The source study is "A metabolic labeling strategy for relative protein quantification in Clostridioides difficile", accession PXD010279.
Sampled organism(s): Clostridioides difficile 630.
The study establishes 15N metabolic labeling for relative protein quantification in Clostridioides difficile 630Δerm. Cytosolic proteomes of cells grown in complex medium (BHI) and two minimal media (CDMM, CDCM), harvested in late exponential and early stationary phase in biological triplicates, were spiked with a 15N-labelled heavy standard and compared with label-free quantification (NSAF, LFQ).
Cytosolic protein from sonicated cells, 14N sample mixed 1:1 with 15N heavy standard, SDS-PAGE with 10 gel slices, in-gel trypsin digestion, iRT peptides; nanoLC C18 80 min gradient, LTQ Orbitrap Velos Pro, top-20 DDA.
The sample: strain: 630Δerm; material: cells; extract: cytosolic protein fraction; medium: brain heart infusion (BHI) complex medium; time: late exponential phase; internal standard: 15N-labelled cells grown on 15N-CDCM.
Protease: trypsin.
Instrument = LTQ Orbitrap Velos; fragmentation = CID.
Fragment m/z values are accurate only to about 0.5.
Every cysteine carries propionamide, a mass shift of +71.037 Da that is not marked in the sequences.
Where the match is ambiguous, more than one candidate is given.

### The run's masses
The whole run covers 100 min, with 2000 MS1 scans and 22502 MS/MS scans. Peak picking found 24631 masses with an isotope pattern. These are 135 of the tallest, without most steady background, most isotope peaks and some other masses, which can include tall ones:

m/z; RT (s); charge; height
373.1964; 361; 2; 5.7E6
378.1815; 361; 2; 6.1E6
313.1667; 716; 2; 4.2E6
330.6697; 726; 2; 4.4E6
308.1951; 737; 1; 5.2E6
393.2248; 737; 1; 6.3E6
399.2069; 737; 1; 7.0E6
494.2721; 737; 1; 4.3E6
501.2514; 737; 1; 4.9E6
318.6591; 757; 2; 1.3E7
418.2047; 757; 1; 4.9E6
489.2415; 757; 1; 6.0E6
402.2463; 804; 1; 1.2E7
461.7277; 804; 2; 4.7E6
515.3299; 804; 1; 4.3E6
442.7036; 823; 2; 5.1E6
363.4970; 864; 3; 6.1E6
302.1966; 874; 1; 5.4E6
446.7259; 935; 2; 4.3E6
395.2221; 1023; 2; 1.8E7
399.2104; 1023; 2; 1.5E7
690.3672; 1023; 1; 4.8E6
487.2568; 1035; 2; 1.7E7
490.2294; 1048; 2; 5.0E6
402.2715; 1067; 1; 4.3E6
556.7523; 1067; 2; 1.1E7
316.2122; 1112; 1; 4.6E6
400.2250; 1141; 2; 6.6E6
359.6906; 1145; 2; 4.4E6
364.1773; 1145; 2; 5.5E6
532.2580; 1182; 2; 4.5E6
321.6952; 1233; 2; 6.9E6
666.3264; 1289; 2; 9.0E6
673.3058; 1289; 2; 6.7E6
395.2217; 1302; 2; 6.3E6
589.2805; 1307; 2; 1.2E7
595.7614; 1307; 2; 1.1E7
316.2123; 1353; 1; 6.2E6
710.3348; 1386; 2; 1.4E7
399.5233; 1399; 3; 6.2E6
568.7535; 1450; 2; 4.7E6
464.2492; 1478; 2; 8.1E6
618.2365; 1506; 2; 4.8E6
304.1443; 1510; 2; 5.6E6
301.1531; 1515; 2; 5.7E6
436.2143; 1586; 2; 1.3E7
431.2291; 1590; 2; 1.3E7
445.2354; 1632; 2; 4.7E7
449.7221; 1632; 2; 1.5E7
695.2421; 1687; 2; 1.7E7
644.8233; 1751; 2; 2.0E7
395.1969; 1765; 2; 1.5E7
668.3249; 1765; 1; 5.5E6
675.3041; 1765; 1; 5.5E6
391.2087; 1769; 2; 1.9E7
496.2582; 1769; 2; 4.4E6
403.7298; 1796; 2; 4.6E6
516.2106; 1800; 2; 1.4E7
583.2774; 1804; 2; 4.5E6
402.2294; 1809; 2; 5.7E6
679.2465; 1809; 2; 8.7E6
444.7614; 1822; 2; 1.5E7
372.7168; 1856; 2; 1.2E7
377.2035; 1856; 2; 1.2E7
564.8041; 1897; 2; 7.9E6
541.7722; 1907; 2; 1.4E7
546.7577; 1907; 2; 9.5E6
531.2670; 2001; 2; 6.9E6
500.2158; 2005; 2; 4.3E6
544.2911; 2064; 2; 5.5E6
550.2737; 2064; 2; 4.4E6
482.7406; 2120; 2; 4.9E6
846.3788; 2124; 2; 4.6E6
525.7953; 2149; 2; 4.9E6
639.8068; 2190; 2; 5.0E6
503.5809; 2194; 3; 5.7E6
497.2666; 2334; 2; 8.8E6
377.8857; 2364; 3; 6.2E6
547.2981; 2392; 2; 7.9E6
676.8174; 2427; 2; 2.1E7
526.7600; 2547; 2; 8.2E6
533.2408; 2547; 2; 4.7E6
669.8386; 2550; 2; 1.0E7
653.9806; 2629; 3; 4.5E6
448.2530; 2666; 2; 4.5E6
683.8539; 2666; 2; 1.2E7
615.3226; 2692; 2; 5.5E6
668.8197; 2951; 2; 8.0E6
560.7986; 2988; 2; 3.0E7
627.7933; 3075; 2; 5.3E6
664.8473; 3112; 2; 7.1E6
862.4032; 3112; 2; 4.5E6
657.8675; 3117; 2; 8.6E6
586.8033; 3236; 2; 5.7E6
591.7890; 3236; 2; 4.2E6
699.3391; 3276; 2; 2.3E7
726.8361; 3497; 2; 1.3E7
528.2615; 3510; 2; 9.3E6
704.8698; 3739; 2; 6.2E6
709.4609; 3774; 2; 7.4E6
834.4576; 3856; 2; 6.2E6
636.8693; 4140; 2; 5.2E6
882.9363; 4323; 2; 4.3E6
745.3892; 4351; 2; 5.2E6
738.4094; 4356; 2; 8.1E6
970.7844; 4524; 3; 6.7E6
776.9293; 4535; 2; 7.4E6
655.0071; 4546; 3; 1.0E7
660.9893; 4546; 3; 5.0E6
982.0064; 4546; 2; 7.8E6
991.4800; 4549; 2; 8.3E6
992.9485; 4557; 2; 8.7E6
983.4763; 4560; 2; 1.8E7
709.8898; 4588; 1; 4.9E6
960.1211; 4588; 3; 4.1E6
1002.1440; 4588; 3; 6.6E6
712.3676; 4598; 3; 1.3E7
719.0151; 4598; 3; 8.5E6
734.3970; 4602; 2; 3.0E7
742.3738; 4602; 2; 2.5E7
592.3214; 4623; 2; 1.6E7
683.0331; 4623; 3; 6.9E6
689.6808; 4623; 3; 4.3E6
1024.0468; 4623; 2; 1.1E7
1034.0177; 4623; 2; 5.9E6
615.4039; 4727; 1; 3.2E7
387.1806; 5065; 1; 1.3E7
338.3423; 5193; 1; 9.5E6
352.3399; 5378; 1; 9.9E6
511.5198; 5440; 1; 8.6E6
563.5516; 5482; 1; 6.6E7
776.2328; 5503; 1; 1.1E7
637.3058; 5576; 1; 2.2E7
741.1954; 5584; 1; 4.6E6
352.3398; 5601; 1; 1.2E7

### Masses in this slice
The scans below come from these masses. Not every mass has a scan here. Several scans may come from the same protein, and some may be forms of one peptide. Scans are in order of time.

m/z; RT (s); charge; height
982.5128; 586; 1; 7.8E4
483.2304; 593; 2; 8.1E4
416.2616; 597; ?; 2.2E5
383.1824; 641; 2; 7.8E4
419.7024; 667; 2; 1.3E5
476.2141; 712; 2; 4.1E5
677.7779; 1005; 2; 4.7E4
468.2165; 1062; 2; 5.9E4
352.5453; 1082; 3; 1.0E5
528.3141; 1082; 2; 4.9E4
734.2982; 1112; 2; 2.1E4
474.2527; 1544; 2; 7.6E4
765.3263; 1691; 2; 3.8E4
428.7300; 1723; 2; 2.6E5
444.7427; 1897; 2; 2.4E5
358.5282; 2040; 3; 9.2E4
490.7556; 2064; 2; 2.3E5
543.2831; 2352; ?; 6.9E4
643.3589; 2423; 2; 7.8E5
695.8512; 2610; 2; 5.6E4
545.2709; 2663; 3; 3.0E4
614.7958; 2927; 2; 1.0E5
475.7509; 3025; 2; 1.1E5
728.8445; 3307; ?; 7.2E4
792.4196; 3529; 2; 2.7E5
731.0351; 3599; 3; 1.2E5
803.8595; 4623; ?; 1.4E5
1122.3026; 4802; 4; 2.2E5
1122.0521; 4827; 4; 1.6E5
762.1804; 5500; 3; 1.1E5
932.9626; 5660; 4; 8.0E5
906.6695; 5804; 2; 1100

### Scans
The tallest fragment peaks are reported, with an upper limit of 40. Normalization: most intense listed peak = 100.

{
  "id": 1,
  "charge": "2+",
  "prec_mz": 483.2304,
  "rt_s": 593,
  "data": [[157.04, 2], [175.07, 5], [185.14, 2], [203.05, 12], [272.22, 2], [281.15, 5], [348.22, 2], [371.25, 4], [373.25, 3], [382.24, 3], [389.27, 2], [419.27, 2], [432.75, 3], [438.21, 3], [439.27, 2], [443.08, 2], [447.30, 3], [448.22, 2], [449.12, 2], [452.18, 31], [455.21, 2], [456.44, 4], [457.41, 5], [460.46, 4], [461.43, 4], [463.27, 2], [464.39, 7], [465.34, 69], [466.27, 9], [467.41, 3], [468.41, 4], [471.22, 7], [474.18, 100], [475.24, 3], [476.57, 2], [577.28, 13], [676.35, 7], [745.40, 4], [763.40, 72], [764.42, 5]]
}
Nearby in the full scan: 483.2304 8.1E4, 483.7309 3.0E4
ID: TTSVNDSNK [99%]
From: Transcription termination factor Rho (rho, Q180Y6)
Peak labels: {"474.18": "precursor-18(2+)", "763.40": "y7", "577.28": "y5", "203.05": "b2", "676.35": "y6", "175.07": "a2", "764.42": "y7+i", "745.40": "y7-18", "371.25": "b4-18", "463.27": "y4", "272.22": "b3-18", "185.14": "b2-18", "348.22": "y3", "389.27": "b4"}

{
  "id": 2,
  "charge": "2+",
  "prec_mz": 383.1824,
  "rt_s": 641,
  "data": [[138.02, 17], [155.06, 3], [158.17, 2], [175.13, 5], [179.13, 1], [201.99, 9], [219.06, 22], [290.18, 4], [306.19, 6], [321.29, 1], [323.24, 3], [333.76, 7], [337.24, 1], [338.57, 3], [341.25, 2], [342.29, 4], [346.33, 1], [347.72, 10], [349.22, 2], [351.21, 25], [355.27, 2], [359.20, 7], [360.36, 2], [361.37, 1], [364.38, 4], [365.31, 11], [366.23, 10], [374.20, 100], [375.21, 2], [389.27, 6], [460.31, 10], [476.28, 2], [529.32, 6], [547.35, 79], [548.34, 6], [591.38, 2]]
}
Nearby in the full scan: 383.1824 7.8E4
ID: AM(+15.99)SAVDR [99%]
From: GTPase Der (der, Q182W6)
Peak labels: {"374.20": "precursor-18(2+)", "547.35": "y5", "219.06": "b2", "347.72": "y6(2+)", "460.31": "y4", "359.20": "b4-18", "548.34": "y5+i", "389.27": "y3", "529.32": "y5-18", "306.19": "b3", "175.13": "y1", "290.18": "y2", "360.36": "b4-18+i", "476.28": "b5"}

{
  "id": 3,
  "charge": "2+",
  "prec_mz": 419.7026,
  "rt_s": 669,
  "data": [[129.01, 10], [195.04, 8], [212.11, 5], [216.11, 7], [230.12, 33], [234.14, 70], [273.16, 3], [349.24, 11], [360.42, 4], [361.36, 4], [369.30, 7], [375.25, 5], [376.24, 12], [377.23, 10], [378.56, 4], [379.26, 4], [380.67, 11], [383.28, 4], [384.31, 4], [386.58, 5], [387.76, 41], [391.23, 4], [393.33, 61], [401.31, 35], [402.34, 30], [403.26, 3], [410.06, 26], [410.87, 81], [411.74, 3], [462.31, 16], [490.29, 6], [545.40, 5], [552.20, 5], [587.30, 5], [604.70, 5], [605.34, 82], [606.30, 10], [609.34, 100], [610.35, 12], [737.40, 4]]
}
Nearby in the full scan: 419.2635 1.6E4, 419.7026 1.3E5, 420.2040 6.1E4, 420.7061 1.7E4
ID: TQM(+15.99)IDSK [99%]
From: Nicotinate phosphoribosyltransferase (CD630_35430, Q181E1)
Peak labels: {"609.34": "y5", "605.34": "b5", "410.87": "precursor-18(2+)", "234.14": "y2", "230.12": "b2", "462.31": "y4", "610.35": "y5+i", "349.24": "y3 or a3", "377.23": "b3", "606.30": "b5+i", "369.30": "y6(2+)", "216.11": "y2-18", "490.29": "b4", "212.11": "b2-18", "587.30": "b5-18", "737.40": "y6"}

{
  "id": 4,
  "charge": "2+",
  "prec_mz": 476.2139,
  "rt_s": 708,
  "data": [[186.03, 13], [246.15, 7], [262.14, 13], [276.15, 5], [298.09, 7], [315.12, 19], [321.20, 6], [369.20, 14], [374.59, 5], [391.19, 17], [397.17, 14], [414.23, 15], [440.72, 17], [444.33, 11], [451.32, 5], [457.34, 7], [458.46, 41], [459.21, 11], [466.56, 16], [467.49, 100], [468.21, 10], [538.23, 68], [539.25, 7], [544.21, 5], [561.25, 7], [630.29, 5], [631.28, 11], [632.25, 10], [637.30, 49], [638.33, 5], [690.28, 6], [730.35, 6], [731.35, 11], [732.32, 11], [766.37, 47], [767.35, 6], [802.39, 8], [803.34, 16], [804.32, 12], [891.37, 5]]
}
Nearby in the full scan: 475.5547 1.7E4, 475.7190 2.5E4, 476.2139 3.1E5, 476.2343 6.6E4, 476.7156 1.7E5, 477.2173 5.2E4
ID: ANEVM(+15.99)ESR [99%]
From: Glycoside hydrolase, family 4 (CD630_25090, Q182J3)
Peak labels: {"467.49": "precursor-18(2+)", "538.23": "y4", "637.30": "y5", "766.37": "y6", "315.12": "b3", "440.72": "y7(2+)", "391.19": "y3", "414.23": "b4", "397.17": "b4-17", "186.03": "b2", "262.14": "y2", "539.25": "y4+i", "561.25": "b5", "298.09": "b3-17", "690.28": "b6", "767.35": "y6+i", "638.33": "y5+i", "544.21": "b5-17"}

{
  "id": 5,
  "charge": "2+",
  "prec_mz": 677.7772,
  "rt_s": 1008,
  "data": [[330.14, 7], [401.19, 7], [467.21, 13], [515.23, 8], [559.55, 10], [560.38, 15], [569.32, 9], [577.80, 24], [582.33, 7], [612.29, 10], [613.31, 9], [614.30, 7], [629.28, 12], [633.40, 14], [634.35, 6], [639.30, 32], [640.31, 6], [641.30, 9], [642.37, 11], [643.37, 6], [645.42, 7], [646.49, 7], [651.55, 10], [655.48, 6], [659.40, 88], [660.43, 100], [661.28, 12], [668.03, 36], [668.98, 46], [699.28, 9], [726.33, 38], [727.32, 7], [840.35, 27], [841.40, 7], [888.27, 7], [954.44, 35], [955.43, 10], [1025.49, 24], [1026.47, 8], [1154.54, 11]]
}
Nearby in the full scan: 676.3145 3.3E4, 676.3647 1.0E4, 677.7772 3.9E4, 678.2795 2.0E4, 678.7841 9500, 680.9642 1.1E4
ID: AEEANNSGDYER [99%]
From: UbiD family decarboxylase (CD630_14350, Q18BV3)
Peak labels: {"668.98": "precursor-18(2+)", "726.33": "y6", "954.44": "y8", "639.30": "y5", "840.35": "y7", "577.80": "y10(2+)", "1025.49": "y9", "633.40": "y11-18(2+)", "467.21": "y3", "629.28": "b6", "642.37": "y11(2+)", "1154.54": "y10", "955.43": "y8+i", "612.29": "b6-17", "699.28": "b7-17", "515.23": "b5", "1026.47": "y9+i", "888.27": "b9", "582.33": "y4", "727.32": "y6+i", "401.19": "b4", "330.14": "b3", "841.40": "y7+i", "640.31": "y5+i"}

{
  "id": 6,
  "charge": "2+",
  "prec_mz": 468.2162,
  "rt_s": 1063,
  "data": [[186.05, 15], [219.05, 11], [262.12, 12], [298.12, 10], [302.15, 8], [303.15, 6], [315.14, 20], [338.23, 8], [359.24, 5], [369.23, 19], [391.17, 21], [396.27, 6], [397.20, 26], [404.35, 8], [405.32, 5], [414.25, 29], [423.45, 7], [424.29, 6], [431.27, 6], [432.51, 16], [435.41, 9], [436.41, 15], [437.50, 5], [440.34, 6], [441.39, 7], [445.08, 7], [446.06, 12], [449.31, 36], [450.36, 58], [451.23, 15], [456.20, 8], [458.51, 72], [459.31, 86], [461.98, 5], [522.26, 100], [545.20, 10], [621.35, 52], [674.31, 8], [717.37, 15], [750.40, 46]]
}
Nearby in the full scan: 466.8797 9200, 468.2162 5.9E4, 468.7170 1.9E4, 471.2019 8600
Relative to scan 4, the neutral mass is about 16.00 Da lighter. Shared peaks include scan 4's b2, b3, b4, y2 and y3. Shifted by that mass: scan 4's b5 to 545.20, b6 to 674.31, y4 to 522.26, y5 to 621.35, y6 to 750.40.
ID: ANEVMESR [99%]
From: Glycoside hydrolase, family 4 (CD630_25090, Q182J3)
Peak labels: {"522.26": "y4", "459.31": "precursor-18(2+)", "621.35": "y5", "750.40": "y6", "414.25": "b4", "397.20": "b4-17", "391.17": "y3", "315.14": "b3", "186.05": "b2", "262.12": "y2", "545.20": "b5", "298.12": "b3-17", "302.15": "y5-18(2+)", "674.31": "b6", "396.27": "b4-18"}

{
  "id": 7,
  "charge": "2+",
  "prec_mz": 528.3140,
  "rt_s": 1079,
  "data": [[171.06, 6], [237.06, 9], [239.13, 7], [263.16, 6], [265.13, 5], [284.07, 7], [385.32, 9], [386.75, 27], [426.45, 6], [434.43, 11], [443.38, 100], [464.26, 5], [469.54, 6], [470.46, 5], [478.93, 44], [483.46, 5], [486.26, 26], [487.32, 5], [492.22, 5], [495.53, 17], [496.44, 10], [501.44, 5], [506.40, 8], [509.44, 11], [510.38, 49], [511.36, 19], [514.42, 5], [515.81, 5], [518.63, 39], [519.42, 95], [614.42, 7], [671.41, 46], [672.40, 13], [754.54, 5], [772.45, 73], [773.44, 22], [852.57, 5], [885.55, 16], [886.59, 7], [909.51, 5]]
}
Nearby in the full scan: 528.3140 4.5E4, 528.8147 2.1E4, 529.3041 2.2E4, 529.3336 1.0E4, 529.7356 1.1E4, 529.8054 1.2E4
ID: VAITGKPNAGK [99%]
From: GTPase Der (der, Q182W6)
Peak labels: {"443.38": "y9(2+)", "519.42": "precursor-18(2+)", "772.45": "y8", "671.41": "y7", "478.93": "y10(2+)", "386.75": "y8(2+)", "486.26": "y5", "773.44": "y8+i", "885.55": "y9", "672.40": "y7+i", "434.43": "y9-18(2+)", "385.32": "b4", "614.42": "y6", "886.59": "y9+i", "171.06": "b2", "487.32": "y5+i", "852.57": "b9", "754.54": "y8-18", "909.51": "b10"}

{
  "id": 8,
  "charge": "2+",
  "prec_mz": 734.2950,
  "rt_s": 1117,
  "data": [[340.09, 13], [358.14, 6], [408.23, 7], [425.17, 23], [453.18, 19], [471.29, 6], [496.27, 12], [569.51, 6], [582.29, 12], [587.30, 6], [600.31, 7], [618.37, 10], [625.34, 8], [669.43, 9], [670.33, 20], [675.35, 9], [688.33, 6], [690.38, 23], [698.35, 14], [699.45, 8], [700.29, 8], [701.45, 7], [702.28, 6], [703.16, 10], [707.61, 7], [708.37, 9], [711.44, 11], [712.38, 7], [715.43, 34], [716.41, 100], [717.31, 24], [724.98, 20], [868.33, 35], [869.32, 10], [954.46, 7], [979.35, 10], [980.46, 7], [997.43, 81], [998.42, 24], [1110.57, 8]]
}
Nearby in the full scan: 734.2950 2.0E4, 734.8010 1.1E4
ID: ENNIEENEDM(+15.99)SK [99%]
From: Uncharacterized protein (CD630_02720, Q18D11)
Peak labels: {"997.43": "y8", "868.33": "y7", "998.42": "y8+i", "453.18": "b4-18", "340.09": "b3-18", "496.27": "y4", "582.29": "b5-18", "979.35": "y8-18", "869.32": "y7+i", "625.34": "y5", "1110.57": "y9", "954.46": "b8-18", "600.31": "b5", "358.14": "b3", "471.29": "b4"}

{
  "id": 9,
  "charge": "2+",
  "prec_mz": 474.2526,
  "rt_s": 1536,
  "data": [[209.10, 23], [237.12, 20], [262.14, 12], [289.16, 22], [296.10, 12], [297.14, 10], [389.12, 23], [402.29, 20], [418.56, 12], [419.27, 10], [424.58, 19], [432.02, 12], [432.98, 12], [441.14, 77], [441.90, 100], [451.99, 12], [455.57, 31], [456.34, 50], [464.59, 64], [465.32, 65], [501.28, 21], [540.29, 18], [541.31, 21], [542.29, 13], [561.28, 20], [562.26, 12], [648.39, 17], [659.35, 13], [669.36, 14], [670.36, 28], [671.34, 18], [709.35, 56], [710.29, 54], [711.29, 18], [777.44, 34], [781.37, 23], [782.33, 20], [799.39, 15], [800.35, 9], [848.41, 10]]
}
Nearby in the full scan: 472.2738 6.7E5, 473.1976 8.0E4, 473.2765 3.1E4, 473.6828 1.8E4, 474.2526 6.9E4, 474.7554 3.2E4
ID: VAEM(+15.99)VLNR [99%]
From: Transcription termination factor Rho (rho, Q180Y6)
Peak labels: {"465.32": "precursor-18(2+)", "777.44": "y6", "289.16": "y2", "501.28": "y4", "402.29": "y3", "648.39": "y5", "659.35": "b6", "848.41": "y7", "419.27": "a4"}

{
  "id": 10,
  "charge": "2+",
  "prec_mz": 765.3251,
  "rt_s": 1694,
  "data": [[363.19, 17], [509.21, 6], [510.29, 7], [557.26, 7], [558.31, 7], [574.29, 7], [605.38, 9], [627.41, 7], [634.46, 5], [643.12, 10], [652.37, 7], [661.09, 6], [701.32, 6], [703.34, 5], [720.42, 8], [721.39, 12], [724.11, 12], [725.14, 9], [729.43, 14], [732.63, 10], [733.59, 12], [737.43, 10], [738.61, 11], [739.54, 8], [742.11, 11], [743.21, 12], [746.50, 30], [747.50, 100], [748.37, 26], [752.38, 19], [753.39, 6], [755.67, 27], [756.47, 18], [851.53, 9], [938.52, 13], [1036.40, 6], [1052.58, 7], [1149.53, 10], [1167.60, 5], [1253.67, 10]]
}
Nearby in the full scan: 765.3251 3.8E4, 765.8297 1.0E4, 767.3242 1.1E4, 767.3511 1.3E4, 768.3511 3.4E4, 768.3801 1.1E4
ID: EM(+15.99)SNNSVM(+15.99)EITDK [99%]
From: Transcription termination factor Rho (rho, Q180Y6)
Peak labels: {"752.38": "y6", "363.19": "y3", "938.52": "y8", "1253.67": "y11", "1149.53": "b10-18 or y10-17", "605.38": "y5", "851.53": "y7", "574.29": "b5-18", "1052.58": "y9", "627.41": "y11(2+)", "753.39": "y6+i", "1036.40": "b9-18", "1167.60": "b10"}

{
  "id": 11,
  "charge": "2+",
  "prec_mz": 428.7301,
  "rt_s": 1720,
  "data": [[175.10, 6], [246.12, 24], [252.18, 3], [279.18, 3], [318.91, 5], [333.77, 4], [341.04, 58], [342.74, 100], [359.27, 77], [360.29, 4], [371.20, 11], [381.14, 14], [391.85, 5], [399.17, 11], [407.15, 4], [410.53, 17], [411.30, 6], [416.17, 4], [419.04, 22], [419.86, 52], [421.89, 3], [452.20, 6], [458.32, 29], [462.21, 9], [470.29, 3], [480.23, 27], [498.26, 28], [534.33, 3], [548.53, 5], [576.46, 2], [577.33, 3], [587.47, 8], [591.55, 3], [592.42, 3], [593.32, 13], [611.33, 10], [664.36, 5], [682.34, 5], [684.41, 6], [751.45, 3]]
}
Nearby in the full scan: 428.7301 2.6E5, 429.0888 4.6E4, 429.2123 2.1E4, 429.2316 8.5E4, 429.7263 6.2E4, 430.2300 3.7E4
ID: DGPEVIAR [99%]
From: Glycoside hydrolase, family 4 (CD630_25090, Q182J3)
Peak labels: {"342.74": "y6(2+)", "359.27": "y3", "419.86": "precursor-18(2+)", "458.32": "y4", "498.26": "b5", "480.23": "b5-18", "246.12": "y2", "381.14": "b4-18", "593.32": "b6-18", "399.17": "b4", "371.20": "y7(2+) or a4", "611.33": "b6", "587.47": "y5", "175.10": "y1", "684.41": "y6", "664.36": "b7-18", "682.34": "b7", "360.29": "y3+i", "470.29": "a5", "252.18": "b3-18"}

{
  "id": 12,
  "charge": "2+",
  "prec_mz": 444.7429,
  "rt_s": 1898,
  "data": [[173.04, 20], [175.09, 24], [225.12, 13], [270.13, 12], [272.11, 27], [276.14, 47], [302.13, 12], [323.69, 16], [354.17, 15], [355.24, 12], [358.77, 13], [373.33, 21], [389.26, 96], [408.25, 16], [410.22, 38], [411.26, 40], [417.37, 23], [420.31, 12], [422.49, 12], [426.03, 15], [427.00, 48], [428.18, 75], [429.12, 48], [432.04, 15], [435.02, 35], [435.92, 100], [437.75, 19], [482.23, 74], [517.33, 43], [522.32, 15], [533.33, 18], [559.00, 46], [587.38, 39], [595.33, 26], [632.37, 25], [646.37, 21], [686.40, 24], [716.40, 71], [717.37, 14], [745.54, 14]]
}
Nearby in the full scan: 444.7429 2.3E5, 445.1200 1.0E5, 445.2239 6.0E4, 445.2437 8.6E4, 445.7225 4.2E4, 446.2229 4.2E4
ID: ELEGALTR [90%]; alternatively TAEGIELR [5%]
Peak labels (first sequence): {"435.92": "precursor-18(2+)", "389.26": "y3", "482.23": "b5-18", "276.14": "y2", "517.33": "y5", "595.33": "b6-18", "175.09": "y1", "686.40": "a7", "646.37": "y6", "323.69": "y6(2+)", "354.17": "b3-18", "225.12": "b2-18"}

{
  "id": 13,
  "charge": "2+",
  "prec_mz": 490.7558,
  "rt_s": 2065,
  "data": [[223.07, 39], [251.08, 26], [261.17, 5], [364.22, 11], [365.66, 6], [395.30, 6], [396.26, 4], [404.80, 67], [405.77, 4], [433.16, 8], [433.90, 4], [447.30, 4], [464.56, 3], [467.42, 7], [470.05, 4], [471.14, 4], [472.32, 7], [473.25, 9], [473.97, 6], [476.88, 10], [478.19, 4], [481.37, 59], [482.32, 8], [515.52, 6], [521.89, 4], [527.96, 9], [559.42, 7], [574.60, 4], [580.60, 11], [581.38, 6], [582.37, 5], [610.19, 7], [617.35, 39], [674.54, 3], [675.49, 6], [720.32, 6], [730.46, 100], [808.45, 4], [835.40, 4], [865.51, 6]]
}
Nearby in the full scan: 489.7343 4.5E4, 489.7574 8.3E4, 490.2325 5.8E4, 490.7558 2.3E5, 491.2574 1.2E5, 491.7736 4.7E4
ID: SYIENLNK [98%]
From: Glycoside hydrolase, family 4 (CD630_25090, Q182J3)
Peak labels: {"730.46": "y6", "481.37": "precursor-18(2+)", "223.07": "a2", "617.35": "y5", "251.08": "b2", "364.22": "b3", "720.32": "b6", "261.17": "y2", "447.30": "y7(2+)"}

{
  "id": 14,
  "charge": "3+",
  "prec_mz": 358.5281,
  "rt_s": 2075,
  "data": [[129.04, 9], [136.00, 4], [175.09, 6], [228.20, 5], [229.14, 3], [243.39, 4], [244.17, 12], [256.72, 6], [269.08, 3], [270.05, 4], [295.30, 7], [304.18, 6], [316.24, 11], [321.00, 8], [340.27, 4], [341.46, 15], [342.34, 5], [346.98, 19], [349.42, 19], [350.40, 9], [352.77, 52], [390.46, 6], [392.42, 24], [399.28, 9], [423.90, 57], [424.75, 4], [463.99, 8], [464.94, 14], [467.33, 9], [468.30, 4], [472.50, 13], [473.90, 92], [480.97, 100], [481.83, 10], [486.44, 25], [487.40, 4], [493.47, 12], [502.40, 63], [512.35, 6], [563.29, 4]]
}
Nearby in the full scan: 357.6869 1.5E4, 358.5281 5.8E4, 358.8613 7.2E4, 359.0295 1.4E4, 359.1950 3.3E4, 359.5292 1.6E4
ID: INKEREER [90%]
Peak labels: {"480.97": "y7(2+)", "423.90": "y6(2+)", "352.77": "precursor-18(3+)", "467.33": "b4-18", "295.30": "y4(2+)", "304.18": "y2", "175.09": "y1", "228.20": "b2", "243.39": "b4(2+)", "468.30": "b4-18+i"}

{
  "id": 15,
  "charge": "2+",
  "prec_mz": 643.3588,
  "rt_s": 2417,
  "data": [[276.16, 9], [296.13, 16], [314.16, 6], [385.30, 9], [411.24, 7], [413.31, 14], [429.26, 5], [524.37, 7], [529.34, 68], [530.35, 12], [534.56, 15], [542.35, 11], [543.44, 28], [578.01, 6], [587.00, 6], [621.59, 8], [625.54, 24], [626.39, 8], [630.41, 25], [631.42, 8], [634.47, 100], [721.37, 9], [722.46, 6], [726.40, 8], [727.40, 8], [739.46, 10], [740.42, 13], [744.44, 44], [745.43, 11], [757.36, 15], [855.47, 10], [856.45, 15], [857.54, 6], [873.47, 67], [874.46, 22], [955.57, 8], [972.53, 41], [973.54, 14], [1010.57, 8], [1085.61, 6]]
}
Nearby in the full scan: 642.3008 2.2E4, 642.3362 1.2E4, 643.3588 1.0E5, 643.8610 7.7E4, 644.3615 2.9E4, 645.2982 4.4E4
ID: ISIVENTPGVTR [99%]
From: GTPase Der (der, Q182W6)
Peak labels: {"634.47": "precursor-18(2+)", "529.34": "y5", "873.47": "y8", "744.44": "y7", "972.53": "y9", "543.44": "y10(2+)", "630.41": "y6", "874.46": "y8+i", "296.13": "b3-18", "856.45": "y8-17", "534.56": "y10-18(2+)", "757.36": "b7", "973.54": "y9+i", "413.31": "b4", "740.42": "b7-17", "530.35": "y5+i", "745.43": "y7+i", "542.35": "b5", "855.47": "y8-18", "739.46": "b7-18", "276.16": "y2", "385.30": "a4", "631.42": "y6+i", "727.40": "y7-17", "955.57": "y9-17", "726.40": "y7-18", "1010.57": "b10", "524.37": "b5-18", "587.00": "y11(2+)", "314.16": "b3", "857.54": "y8-17+i", "578.01": "y11-18(2+)", "1085.61": "y10"}

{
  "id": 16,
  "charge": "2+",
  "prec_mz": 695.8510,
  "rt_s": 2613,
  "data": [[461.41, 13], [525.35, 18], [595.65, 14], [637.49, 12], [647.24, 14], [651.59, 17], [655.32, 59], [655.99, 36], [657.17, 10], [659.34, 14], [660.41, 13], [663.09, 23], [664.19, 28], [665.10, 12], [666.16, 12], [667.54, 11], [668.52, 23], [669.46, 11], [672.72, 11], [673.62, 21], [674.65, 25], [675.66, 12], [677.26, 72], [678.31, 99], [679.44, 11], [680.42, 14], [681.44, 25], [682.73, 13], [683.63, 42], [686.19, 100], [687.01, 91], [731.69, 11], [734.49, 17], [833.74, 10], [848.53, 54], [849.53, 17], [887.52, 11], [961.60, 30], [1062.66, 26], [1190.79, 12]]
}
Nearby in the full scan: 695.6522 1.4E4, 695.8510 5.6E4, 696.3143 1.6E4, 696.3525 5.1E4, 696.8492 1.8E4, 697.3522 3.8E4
ID: AEGATINSWGVGTK [99%]
From: Nicotinate phosphoribosyltransferase (CD630_35430, Q181E1)
Peak labels: {"848.53": "y8", "961.60": "y9", "1062.66": "y10", "525.35": "b6-18", "849.53": "y8+i", "734.49": "y7", "461.41": "y5", "1190.79": "y12"}

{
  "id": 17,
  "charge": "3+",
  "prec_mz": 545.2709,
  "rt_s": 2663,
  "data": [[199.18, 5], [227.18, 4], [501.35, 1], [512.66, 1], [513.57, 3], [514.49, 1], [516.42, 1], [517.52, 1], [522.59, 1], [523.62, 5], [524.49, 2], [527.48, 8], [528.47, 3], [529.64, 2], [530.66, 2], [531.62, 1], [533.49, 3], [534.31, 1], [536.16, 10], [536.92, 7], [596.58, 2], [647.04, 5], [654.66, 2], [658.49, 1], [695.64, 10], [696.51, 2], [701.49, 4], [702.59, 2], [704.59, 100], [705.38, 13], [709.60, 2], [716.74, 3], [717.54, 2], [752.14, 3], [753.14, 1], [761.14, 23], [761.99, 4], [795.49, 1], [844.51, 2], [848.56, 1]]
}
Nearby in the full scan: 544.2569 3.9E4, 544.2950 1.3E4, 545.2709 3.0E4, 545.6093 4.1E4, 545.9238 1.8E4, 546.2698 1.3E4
ID: ILDTVEYVSNEHSK [85%]
From: GTPase Der (der, Q182W6)
Peak labels: {"704.59": "y12(2+)", "761.14": "y13(2+)", "695.64": "y12-18(2+) or y12-17(2+)", "647.04": "y11(2+)", "199.18": "a2", "227.18": "b2", "596.58": "y10(2+)"}

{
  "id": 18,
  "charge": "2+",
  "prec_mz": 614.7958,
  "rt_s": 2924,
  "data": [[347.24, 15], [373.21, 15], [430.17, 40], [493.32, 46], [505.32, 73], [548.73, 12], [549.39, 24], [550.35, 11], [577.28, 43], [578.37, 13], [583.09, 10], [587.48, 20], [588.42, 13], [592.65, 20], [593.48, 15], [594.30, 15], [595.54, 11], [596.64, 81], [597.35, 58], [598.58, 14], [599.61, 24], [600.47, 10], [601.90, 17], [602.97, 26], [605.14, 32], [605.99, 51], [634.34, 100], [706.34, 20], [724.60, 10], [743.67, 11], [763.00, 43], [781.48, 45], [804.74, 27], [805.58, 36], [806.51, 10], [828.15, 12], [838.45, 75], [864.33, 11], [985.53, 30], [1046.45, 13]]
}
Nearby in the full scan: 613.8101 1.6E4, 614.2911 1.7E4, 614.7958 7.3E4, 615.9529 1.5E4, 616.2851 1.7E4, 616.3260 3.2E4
ID: ENFGFEGTSIK [99%]
From: GTPase Der (der, Q182W6)
Peak labels: {"634.34": "y6", "838.45": "y8", "505.32": "y5", "605.99": "precursor-18(2+)", "493.32": "y9(2+)", "781.48": "y7", "577.28": "b5-18", "430.17": "b4-18", "985.53": "y9", "706.34": "b6-18", "347.24": "y3", "373.21": "b3-18", "578.37": "b5-18+i", "864.33": "b8-18"}

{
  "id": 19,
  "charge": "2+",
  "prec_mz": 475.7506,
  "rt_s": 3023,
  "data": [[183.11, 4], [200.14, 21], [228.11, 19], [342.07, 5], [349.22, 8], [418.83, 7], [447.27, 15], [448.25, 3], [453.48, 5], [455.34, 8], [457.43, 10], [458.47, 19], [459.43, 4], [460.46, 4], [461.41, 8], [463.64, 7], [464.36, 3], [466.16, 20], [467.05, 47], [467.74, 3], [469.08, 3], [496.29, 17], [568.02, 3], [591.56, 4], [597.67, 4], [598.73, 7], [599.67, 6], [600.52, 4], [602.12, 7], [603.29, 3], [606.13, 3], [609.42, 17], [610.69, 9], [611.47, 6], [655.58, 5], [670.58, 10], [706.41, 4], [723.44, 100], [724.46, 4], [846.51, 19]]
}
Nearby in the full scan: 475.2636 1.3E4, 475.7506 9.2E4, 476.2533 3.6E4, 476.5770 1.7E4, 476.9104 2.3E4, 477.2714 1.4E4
ID: NLNLFSDK [99%]
From: Nicotinate phosphoribosyltransferase (CD630_35430, Q181E1)
Peak labels: {"723.44": "y6", "467.05": "precursor-18(2+)", "200.14": "a2", "228.11": "b2", "496.29": "y4", "609.42": "y5", "455.34": "b4", "349.22": "y3", "418.83": "y7(2+)", "342.07": "b3", "706.41": "y6-17", "724.46": "y6+i"}

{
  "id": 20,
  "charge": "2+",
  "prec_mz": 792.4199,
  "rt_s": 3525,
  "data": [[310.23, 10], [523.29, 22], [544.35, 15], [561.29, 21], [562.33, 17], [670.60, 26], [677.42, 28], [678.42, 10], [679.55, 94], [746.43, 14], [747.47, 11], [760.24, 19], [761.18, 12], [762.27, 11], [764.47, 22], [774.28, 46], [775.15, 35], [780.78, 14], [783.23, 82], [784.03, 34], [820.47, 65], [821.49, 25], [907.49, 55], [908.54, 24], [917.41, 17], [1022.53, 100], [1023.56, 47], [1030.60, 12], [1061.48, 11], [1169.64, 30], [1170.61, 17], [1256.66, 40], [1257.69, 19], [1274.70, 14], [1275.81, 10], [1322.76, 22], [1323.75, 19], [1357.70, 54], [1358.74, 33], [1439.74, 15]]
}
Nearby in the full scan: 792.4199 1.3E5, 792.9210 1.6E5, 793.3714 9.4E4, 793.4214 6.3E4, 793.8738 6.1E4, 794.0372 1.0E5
ID: LITSFDSPSLGGVYK [99%]
From: Nicotinate phosphoribosyltransferase (CD630_35430, Q181E1)
Peak labels: {"1022.53": "y10", "679.55": "y13(2+)", "783.23": "precursor-18(2+)", "820.47": "y8", "907.49": "y9", "1357.70": "y13", "1023.56": "y10+i", "1256.66": "y12", "1358.74": "y13+i", "1169.64": "y11", "677.42": "b6", "670.60": "y13-18(2+)", "821.49": "y8+i", "908.54": "y9+i", "764.47": "b7", "523.29": "y5", "1257.69": "y12+i", "1170.61": "y11+i", "562.33": "b5", "544.35": "b5-18", "1274.70": "b13", "746.43": "b7-18", "1061.48": "b10", "678.42": "b6+i", "1275.81": "b13+i", "310.23": "y2 or b3-18"}

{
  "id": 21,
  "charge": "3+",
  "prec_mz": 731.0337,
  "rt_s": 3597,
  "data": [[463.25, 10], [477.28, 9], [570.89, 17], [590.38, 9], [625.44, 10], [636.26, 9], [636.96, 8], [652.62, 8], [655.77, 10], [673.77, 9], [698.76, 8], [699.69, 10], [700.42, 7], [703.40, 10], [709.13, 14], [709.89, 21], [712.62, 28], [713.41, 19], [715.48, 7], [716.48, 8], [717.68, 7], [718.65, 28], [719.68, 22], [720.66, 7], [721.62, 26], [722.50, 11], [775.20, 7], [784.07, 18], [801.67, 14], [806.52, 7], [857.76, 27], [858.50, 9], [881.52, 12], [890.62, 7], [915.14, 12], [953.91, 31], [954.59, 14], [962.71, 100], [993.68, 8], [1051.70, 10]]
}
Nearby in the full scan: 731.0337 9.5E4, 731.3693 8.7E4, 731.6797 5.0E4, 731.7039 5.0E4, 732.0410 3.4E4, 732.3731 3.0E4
ID: GPIPLFQQGLM(+15.99)M(+15.99)QQLNSEK [99%]
From: Glycoside hydrolase, family 4 (CD630_25090, Q182J3)
Peak labels: {"962.71": "y16(2+)", "857.76": "y14(2+) or b15(2+)", "784.07": "y13(2+)", "570.89": "y9(2+)", "801.67": "b14(2+)", "915.14": "b16(2+)", "881.52": "b8", "655.77": "y11(2+)", "625.44": "b6", "1051.70": "b10", "590.38": "y5", "477.28": "y4", "993.68": "y8", "700.42": "y6-18"}

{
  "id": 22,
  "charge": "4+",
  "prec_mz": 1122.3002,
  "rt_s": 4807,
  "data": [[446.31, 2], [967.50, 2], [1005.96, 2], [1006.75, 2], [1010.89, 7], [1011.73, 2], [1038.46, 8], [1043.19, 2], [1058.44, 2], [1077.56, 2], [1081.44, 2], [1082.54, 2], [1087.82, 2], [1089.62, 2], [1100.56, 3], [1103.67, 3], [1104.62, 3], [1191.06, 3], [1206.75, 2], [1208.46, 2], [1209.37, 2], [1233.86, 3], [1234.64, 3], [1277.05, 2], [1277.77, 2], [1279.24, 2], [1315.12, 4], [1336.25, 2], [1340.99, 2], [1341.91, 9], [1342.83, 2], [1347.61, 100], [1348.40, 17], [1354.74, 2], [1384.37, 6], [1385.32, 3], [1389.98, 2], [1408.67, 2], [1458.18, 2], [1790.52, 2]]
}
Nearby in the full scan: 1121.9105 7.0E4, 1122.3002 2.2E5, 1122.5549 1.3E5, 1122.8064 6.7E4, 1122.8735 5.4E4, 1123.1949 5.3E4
ID: IGFQPN(+0.98)EESVQEIIELNKLEYIDLEGMFTHFATADEVSK with an M+1 precursor [30%]; alternatively IGFQPNEESVQEIIELN(+0.98)KLEYIDLEGMFTHFATADEVSK with an M+1 precursor [30%]; alternatively IGFQPNEESVQEIIELNKLEYIDLEGMFTHFATADEVSK with an M+2 precursor [20%]; alternatively IGFQPNEESVQ(+0.98)EIIELNKLEYIDLEGMFTHFATADEVSK with an M+1 precursor [5%]
From: Alanine racemase (alr2, Q180W0)
Peak labels (first sequence): {"1347.61": "y35(3+)", "1315.12": "y34(3+)", "1233.86": "y32(3+)", "1104.62": "y10", "1043.19": "y27(3+)", "1087.82": "y19(2+)", "1458.18": "y38(3+)", "967.50": "y9"}

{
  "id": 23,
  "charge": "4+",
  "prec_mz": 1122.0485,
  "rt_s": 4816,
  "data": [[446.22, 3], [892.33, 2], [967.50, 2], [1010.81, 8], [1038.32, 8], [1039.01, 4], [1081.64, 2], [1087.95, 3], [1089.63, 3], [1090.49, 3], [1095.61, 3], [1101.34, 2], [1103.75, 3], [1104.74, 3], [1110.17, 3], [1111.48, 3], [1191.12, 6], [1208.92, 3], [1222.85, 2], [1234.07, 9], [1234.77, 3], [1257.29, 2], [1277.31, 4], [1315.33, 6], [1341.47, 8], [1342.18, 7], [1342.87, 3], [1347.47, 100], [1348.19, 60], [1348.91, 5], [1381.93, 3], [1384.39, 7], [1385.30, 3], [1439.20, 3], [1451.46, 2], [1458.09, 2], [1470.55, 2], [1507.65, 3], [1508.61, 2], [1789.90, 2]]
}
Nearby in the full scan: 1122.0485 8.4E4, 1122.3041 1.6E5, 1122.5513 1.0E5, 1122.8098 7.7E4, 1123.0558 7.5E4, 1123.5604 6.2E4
ID: IGFQPNEESVQEIIELN(+0.98)KLEYIDLEGMFTHFATADEVSK [25%]; alternatively IGFQPN(+0.98)EESVQEIIELNKLEYIDLEGMFTHFATADEVSK [5%]
From: Alanine racemase (alr2, Q180W0), if the peptide is right
Peak labels (first sequence): {"1347.47": "y35(3+)", "1234.07": "y32(3+)", "1341.47": "b12-17 or y35-18(3+)", "1191.12": "y31(3+)", "1439.20": "y37(3+)", "446.22": "b4", "1507.65": "y26(2+)", "1451.46": "y25(2+)", "967.50": "y9", "1101.34": "b10", "1458.09": "y38(3+)"}

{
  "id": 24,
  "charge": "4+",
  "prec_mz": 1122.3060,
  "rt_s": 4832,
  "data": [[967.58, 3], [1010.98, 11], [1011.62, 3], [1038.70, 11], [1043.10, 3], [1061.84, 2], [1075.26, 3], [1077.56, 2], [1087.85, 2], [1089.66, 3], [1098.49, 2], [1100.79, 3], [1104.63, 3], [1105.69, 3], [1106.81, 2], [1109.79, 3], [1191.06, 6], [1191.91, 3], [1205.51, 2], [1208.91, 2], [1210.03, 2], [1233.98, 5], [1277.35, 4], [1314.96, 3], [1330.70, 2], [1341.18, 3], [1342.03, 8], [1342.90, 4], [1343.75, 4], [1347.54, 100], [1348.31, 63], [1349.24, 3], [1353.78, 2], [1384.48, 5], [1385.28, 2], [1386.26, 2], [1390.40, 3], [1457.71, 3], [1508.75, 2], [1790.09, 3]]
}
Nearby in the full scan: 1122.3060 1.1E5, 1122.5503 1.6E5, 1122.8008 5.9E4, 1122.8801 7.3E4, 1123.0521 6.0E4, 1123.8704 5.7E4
ID: IGFQPNEESVQEIIELNKLEYIDLEGMFTHFATADEVSK with an M+2 precursor [85%]
From: Alanine racemase (alr2, Q180W0)
Peak labels: {"1342.03": "b35(3+)", "1104.63": "y10", "1205.51": "y11"}

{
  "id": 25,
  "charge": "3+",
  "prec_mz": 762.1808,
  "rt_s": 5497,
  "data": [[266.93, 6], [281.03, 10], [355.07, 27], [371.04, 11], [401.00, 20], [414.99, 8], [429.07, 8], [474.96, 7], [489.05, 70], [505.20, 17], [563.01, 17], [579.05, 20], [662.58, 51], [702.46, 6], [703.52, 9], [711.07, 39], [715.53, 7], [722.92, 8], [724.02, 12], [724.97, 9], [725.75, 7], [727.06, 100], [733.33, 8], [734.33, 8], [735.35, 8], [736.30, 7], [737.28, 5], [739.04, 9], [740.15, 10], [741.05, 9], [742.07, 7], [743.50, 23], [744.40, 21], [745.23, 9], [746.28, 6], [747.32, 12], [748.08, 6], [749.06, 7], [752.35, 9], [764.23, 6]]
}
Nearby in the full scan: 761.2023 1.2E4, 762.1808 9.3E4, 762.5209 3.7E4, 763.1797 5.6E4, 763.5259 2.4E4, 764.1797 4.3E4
ID: unassigned

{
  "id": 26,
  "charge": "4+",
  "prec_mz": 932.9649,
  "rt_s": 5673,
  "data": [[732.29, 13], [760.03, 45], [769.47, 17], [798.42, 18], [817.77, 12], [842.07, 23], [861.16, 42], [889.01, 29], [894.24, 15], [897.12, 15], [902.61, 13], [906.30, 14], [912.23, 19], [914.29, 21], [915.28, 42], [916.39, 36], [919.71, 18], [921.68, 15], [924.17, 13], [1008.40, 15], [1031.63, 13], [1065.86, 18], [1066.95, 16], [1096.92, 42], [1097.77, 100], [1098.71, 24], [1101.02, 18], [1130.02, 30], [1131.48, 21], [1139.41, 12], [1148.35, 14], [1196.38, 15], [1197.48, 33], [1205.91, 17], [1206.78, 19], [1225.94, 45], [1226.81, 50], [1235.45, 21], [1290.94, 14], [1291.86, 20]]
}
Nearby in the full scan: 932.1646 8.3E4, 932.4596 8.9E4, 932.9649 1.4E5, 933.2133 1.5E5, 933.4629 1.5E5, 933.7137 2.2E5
ID: none found

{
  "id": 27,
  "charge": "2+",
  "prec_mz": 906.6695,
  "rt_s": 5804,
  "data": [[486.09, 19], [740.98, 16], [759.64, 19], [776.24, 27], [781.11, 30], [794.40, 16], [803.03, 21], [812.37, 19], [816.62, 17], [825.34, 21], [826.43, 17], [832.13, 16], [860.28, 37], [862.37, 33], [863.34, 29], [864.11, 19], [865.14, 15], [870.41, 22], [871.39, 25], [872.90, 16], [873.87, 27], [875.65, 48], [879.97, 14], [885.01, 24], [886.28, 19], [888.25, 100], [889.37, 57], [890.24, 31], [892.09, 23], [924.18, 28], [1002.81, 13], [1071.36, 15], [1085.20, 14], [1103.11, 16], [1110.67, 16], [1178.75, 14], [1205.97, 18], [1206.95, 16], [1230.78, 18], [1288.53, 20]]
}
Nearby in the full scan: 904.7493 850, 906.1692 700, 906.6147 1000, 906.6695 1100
ID: none found

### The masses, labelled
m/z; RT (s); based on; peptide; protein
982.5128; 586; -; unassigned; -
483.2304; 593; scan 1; TTSVNDSNK; rho
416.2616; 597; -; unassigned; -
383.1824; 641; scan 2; AM(+15.99)SAVDR; der
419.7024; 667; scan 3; TQM(+15.99)IDSK; Nicotinate phosphoribosyltransferase (Q181E1)
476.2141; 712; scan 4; ANEVM(+15.99)ESR; Glycoside hydrolase, family 4 (Q182J3)
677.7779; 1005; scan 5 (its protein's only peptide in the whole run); AEEANNSGDYER; UbiD family decarboxylase (Q18BV3) (rests on one peptide)
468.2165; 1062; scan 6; ANEVMESR; Glycoside hydrolase, family 4 (Q182J3)
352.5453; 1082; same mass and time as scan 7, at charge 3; VAITGKPNAGK; der
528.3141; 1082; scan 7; VAITGKPNAGK; der
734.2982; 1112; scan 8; ENNIEENEDM(+15.99)SK; Uncharacterized protein (Q18D11)
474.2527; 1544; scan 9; VAEM(+15.99)VLNR; rho
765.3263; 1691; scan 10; EM(+15.99)SNNSVM(+15.99)EITDK; rho
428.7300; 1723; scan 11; DGPEVIAR; Glycoside hydrolase, family 4 (Q182J3)
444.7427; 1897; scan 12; ELEGALTR; -
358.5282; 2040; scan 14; INKEREER; -
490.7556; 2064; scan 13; SYIENLNK; Glycoside hydrolase, family 4 (Q182J3)
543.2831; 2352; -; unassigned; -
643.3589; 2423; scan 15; ISIVENTPGVTR; der
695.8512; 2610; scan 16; AEGATINSWGVGTK; Nicotinate phosphoribosyltransferase (Q181E1)
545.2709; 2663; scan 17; ILDTVEYVSNEHSK; der
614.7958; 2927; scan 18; ENFGFEGTSIK; der
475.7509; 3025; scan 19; NLNLFSDK; Nicotinate phosphoribosyltransferase (Q181E1)
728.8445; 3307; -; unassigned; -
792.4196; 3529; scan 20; LITSFDSPSLGGVYK; Nicotinate phosphoribosyltransferase (Q181E1)
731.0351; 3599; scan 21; GPIPLFQQGLM(+15.99)M(+15.99)QQLNSEK; Glycoside hydrolase, family 4 (Q182J3)
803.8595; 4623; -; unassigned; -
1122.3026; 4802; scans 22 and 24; IGFQPNEESVQEIIELNKLEYIDLEGMFTHFATADEVSK with an M+2 precursor; alr2
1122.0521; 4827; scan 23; IGFQPNEESVQEIIELN(+0.98)KLEYIDLEGMFTHFATADEVSK (only a guess); alr2, if the peptide is right
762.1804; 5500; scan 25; unassigned; -
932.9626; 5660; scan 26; unassigned; -
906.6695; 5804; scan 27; unassigned; -

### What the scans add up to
- Scans 1, 9 and 10: 3 peptides of Transcription termination factor Rho (rho, Q180Y6). These scans cover residues 119-127, 352-359 and 496-508 of its 529 residues.
- Scans 2, 7, 15, 17 and 18: 5 peptides of GTPase Der (der, Q182W6). These scans cover residues 30-41, 181-191, 254-260, 342-355 and 422-432 of its 441 residues.
- Scans 3, 16, 19 and 20: 4 peptides of Nicotinate phosphoribosyltransferase (CD630_35430, Q181E1). These scans cover residues 72-79, 301-329 and 467-473 of its 476 residues.
- Scans 4, 6, 11, 13 and 21: 4 peptides of Glycoside hydrolase, family 4 (CD630_25090, Q182J3). These scans cover residues 231-238, 294-301 and 375-401 of its 450 residues.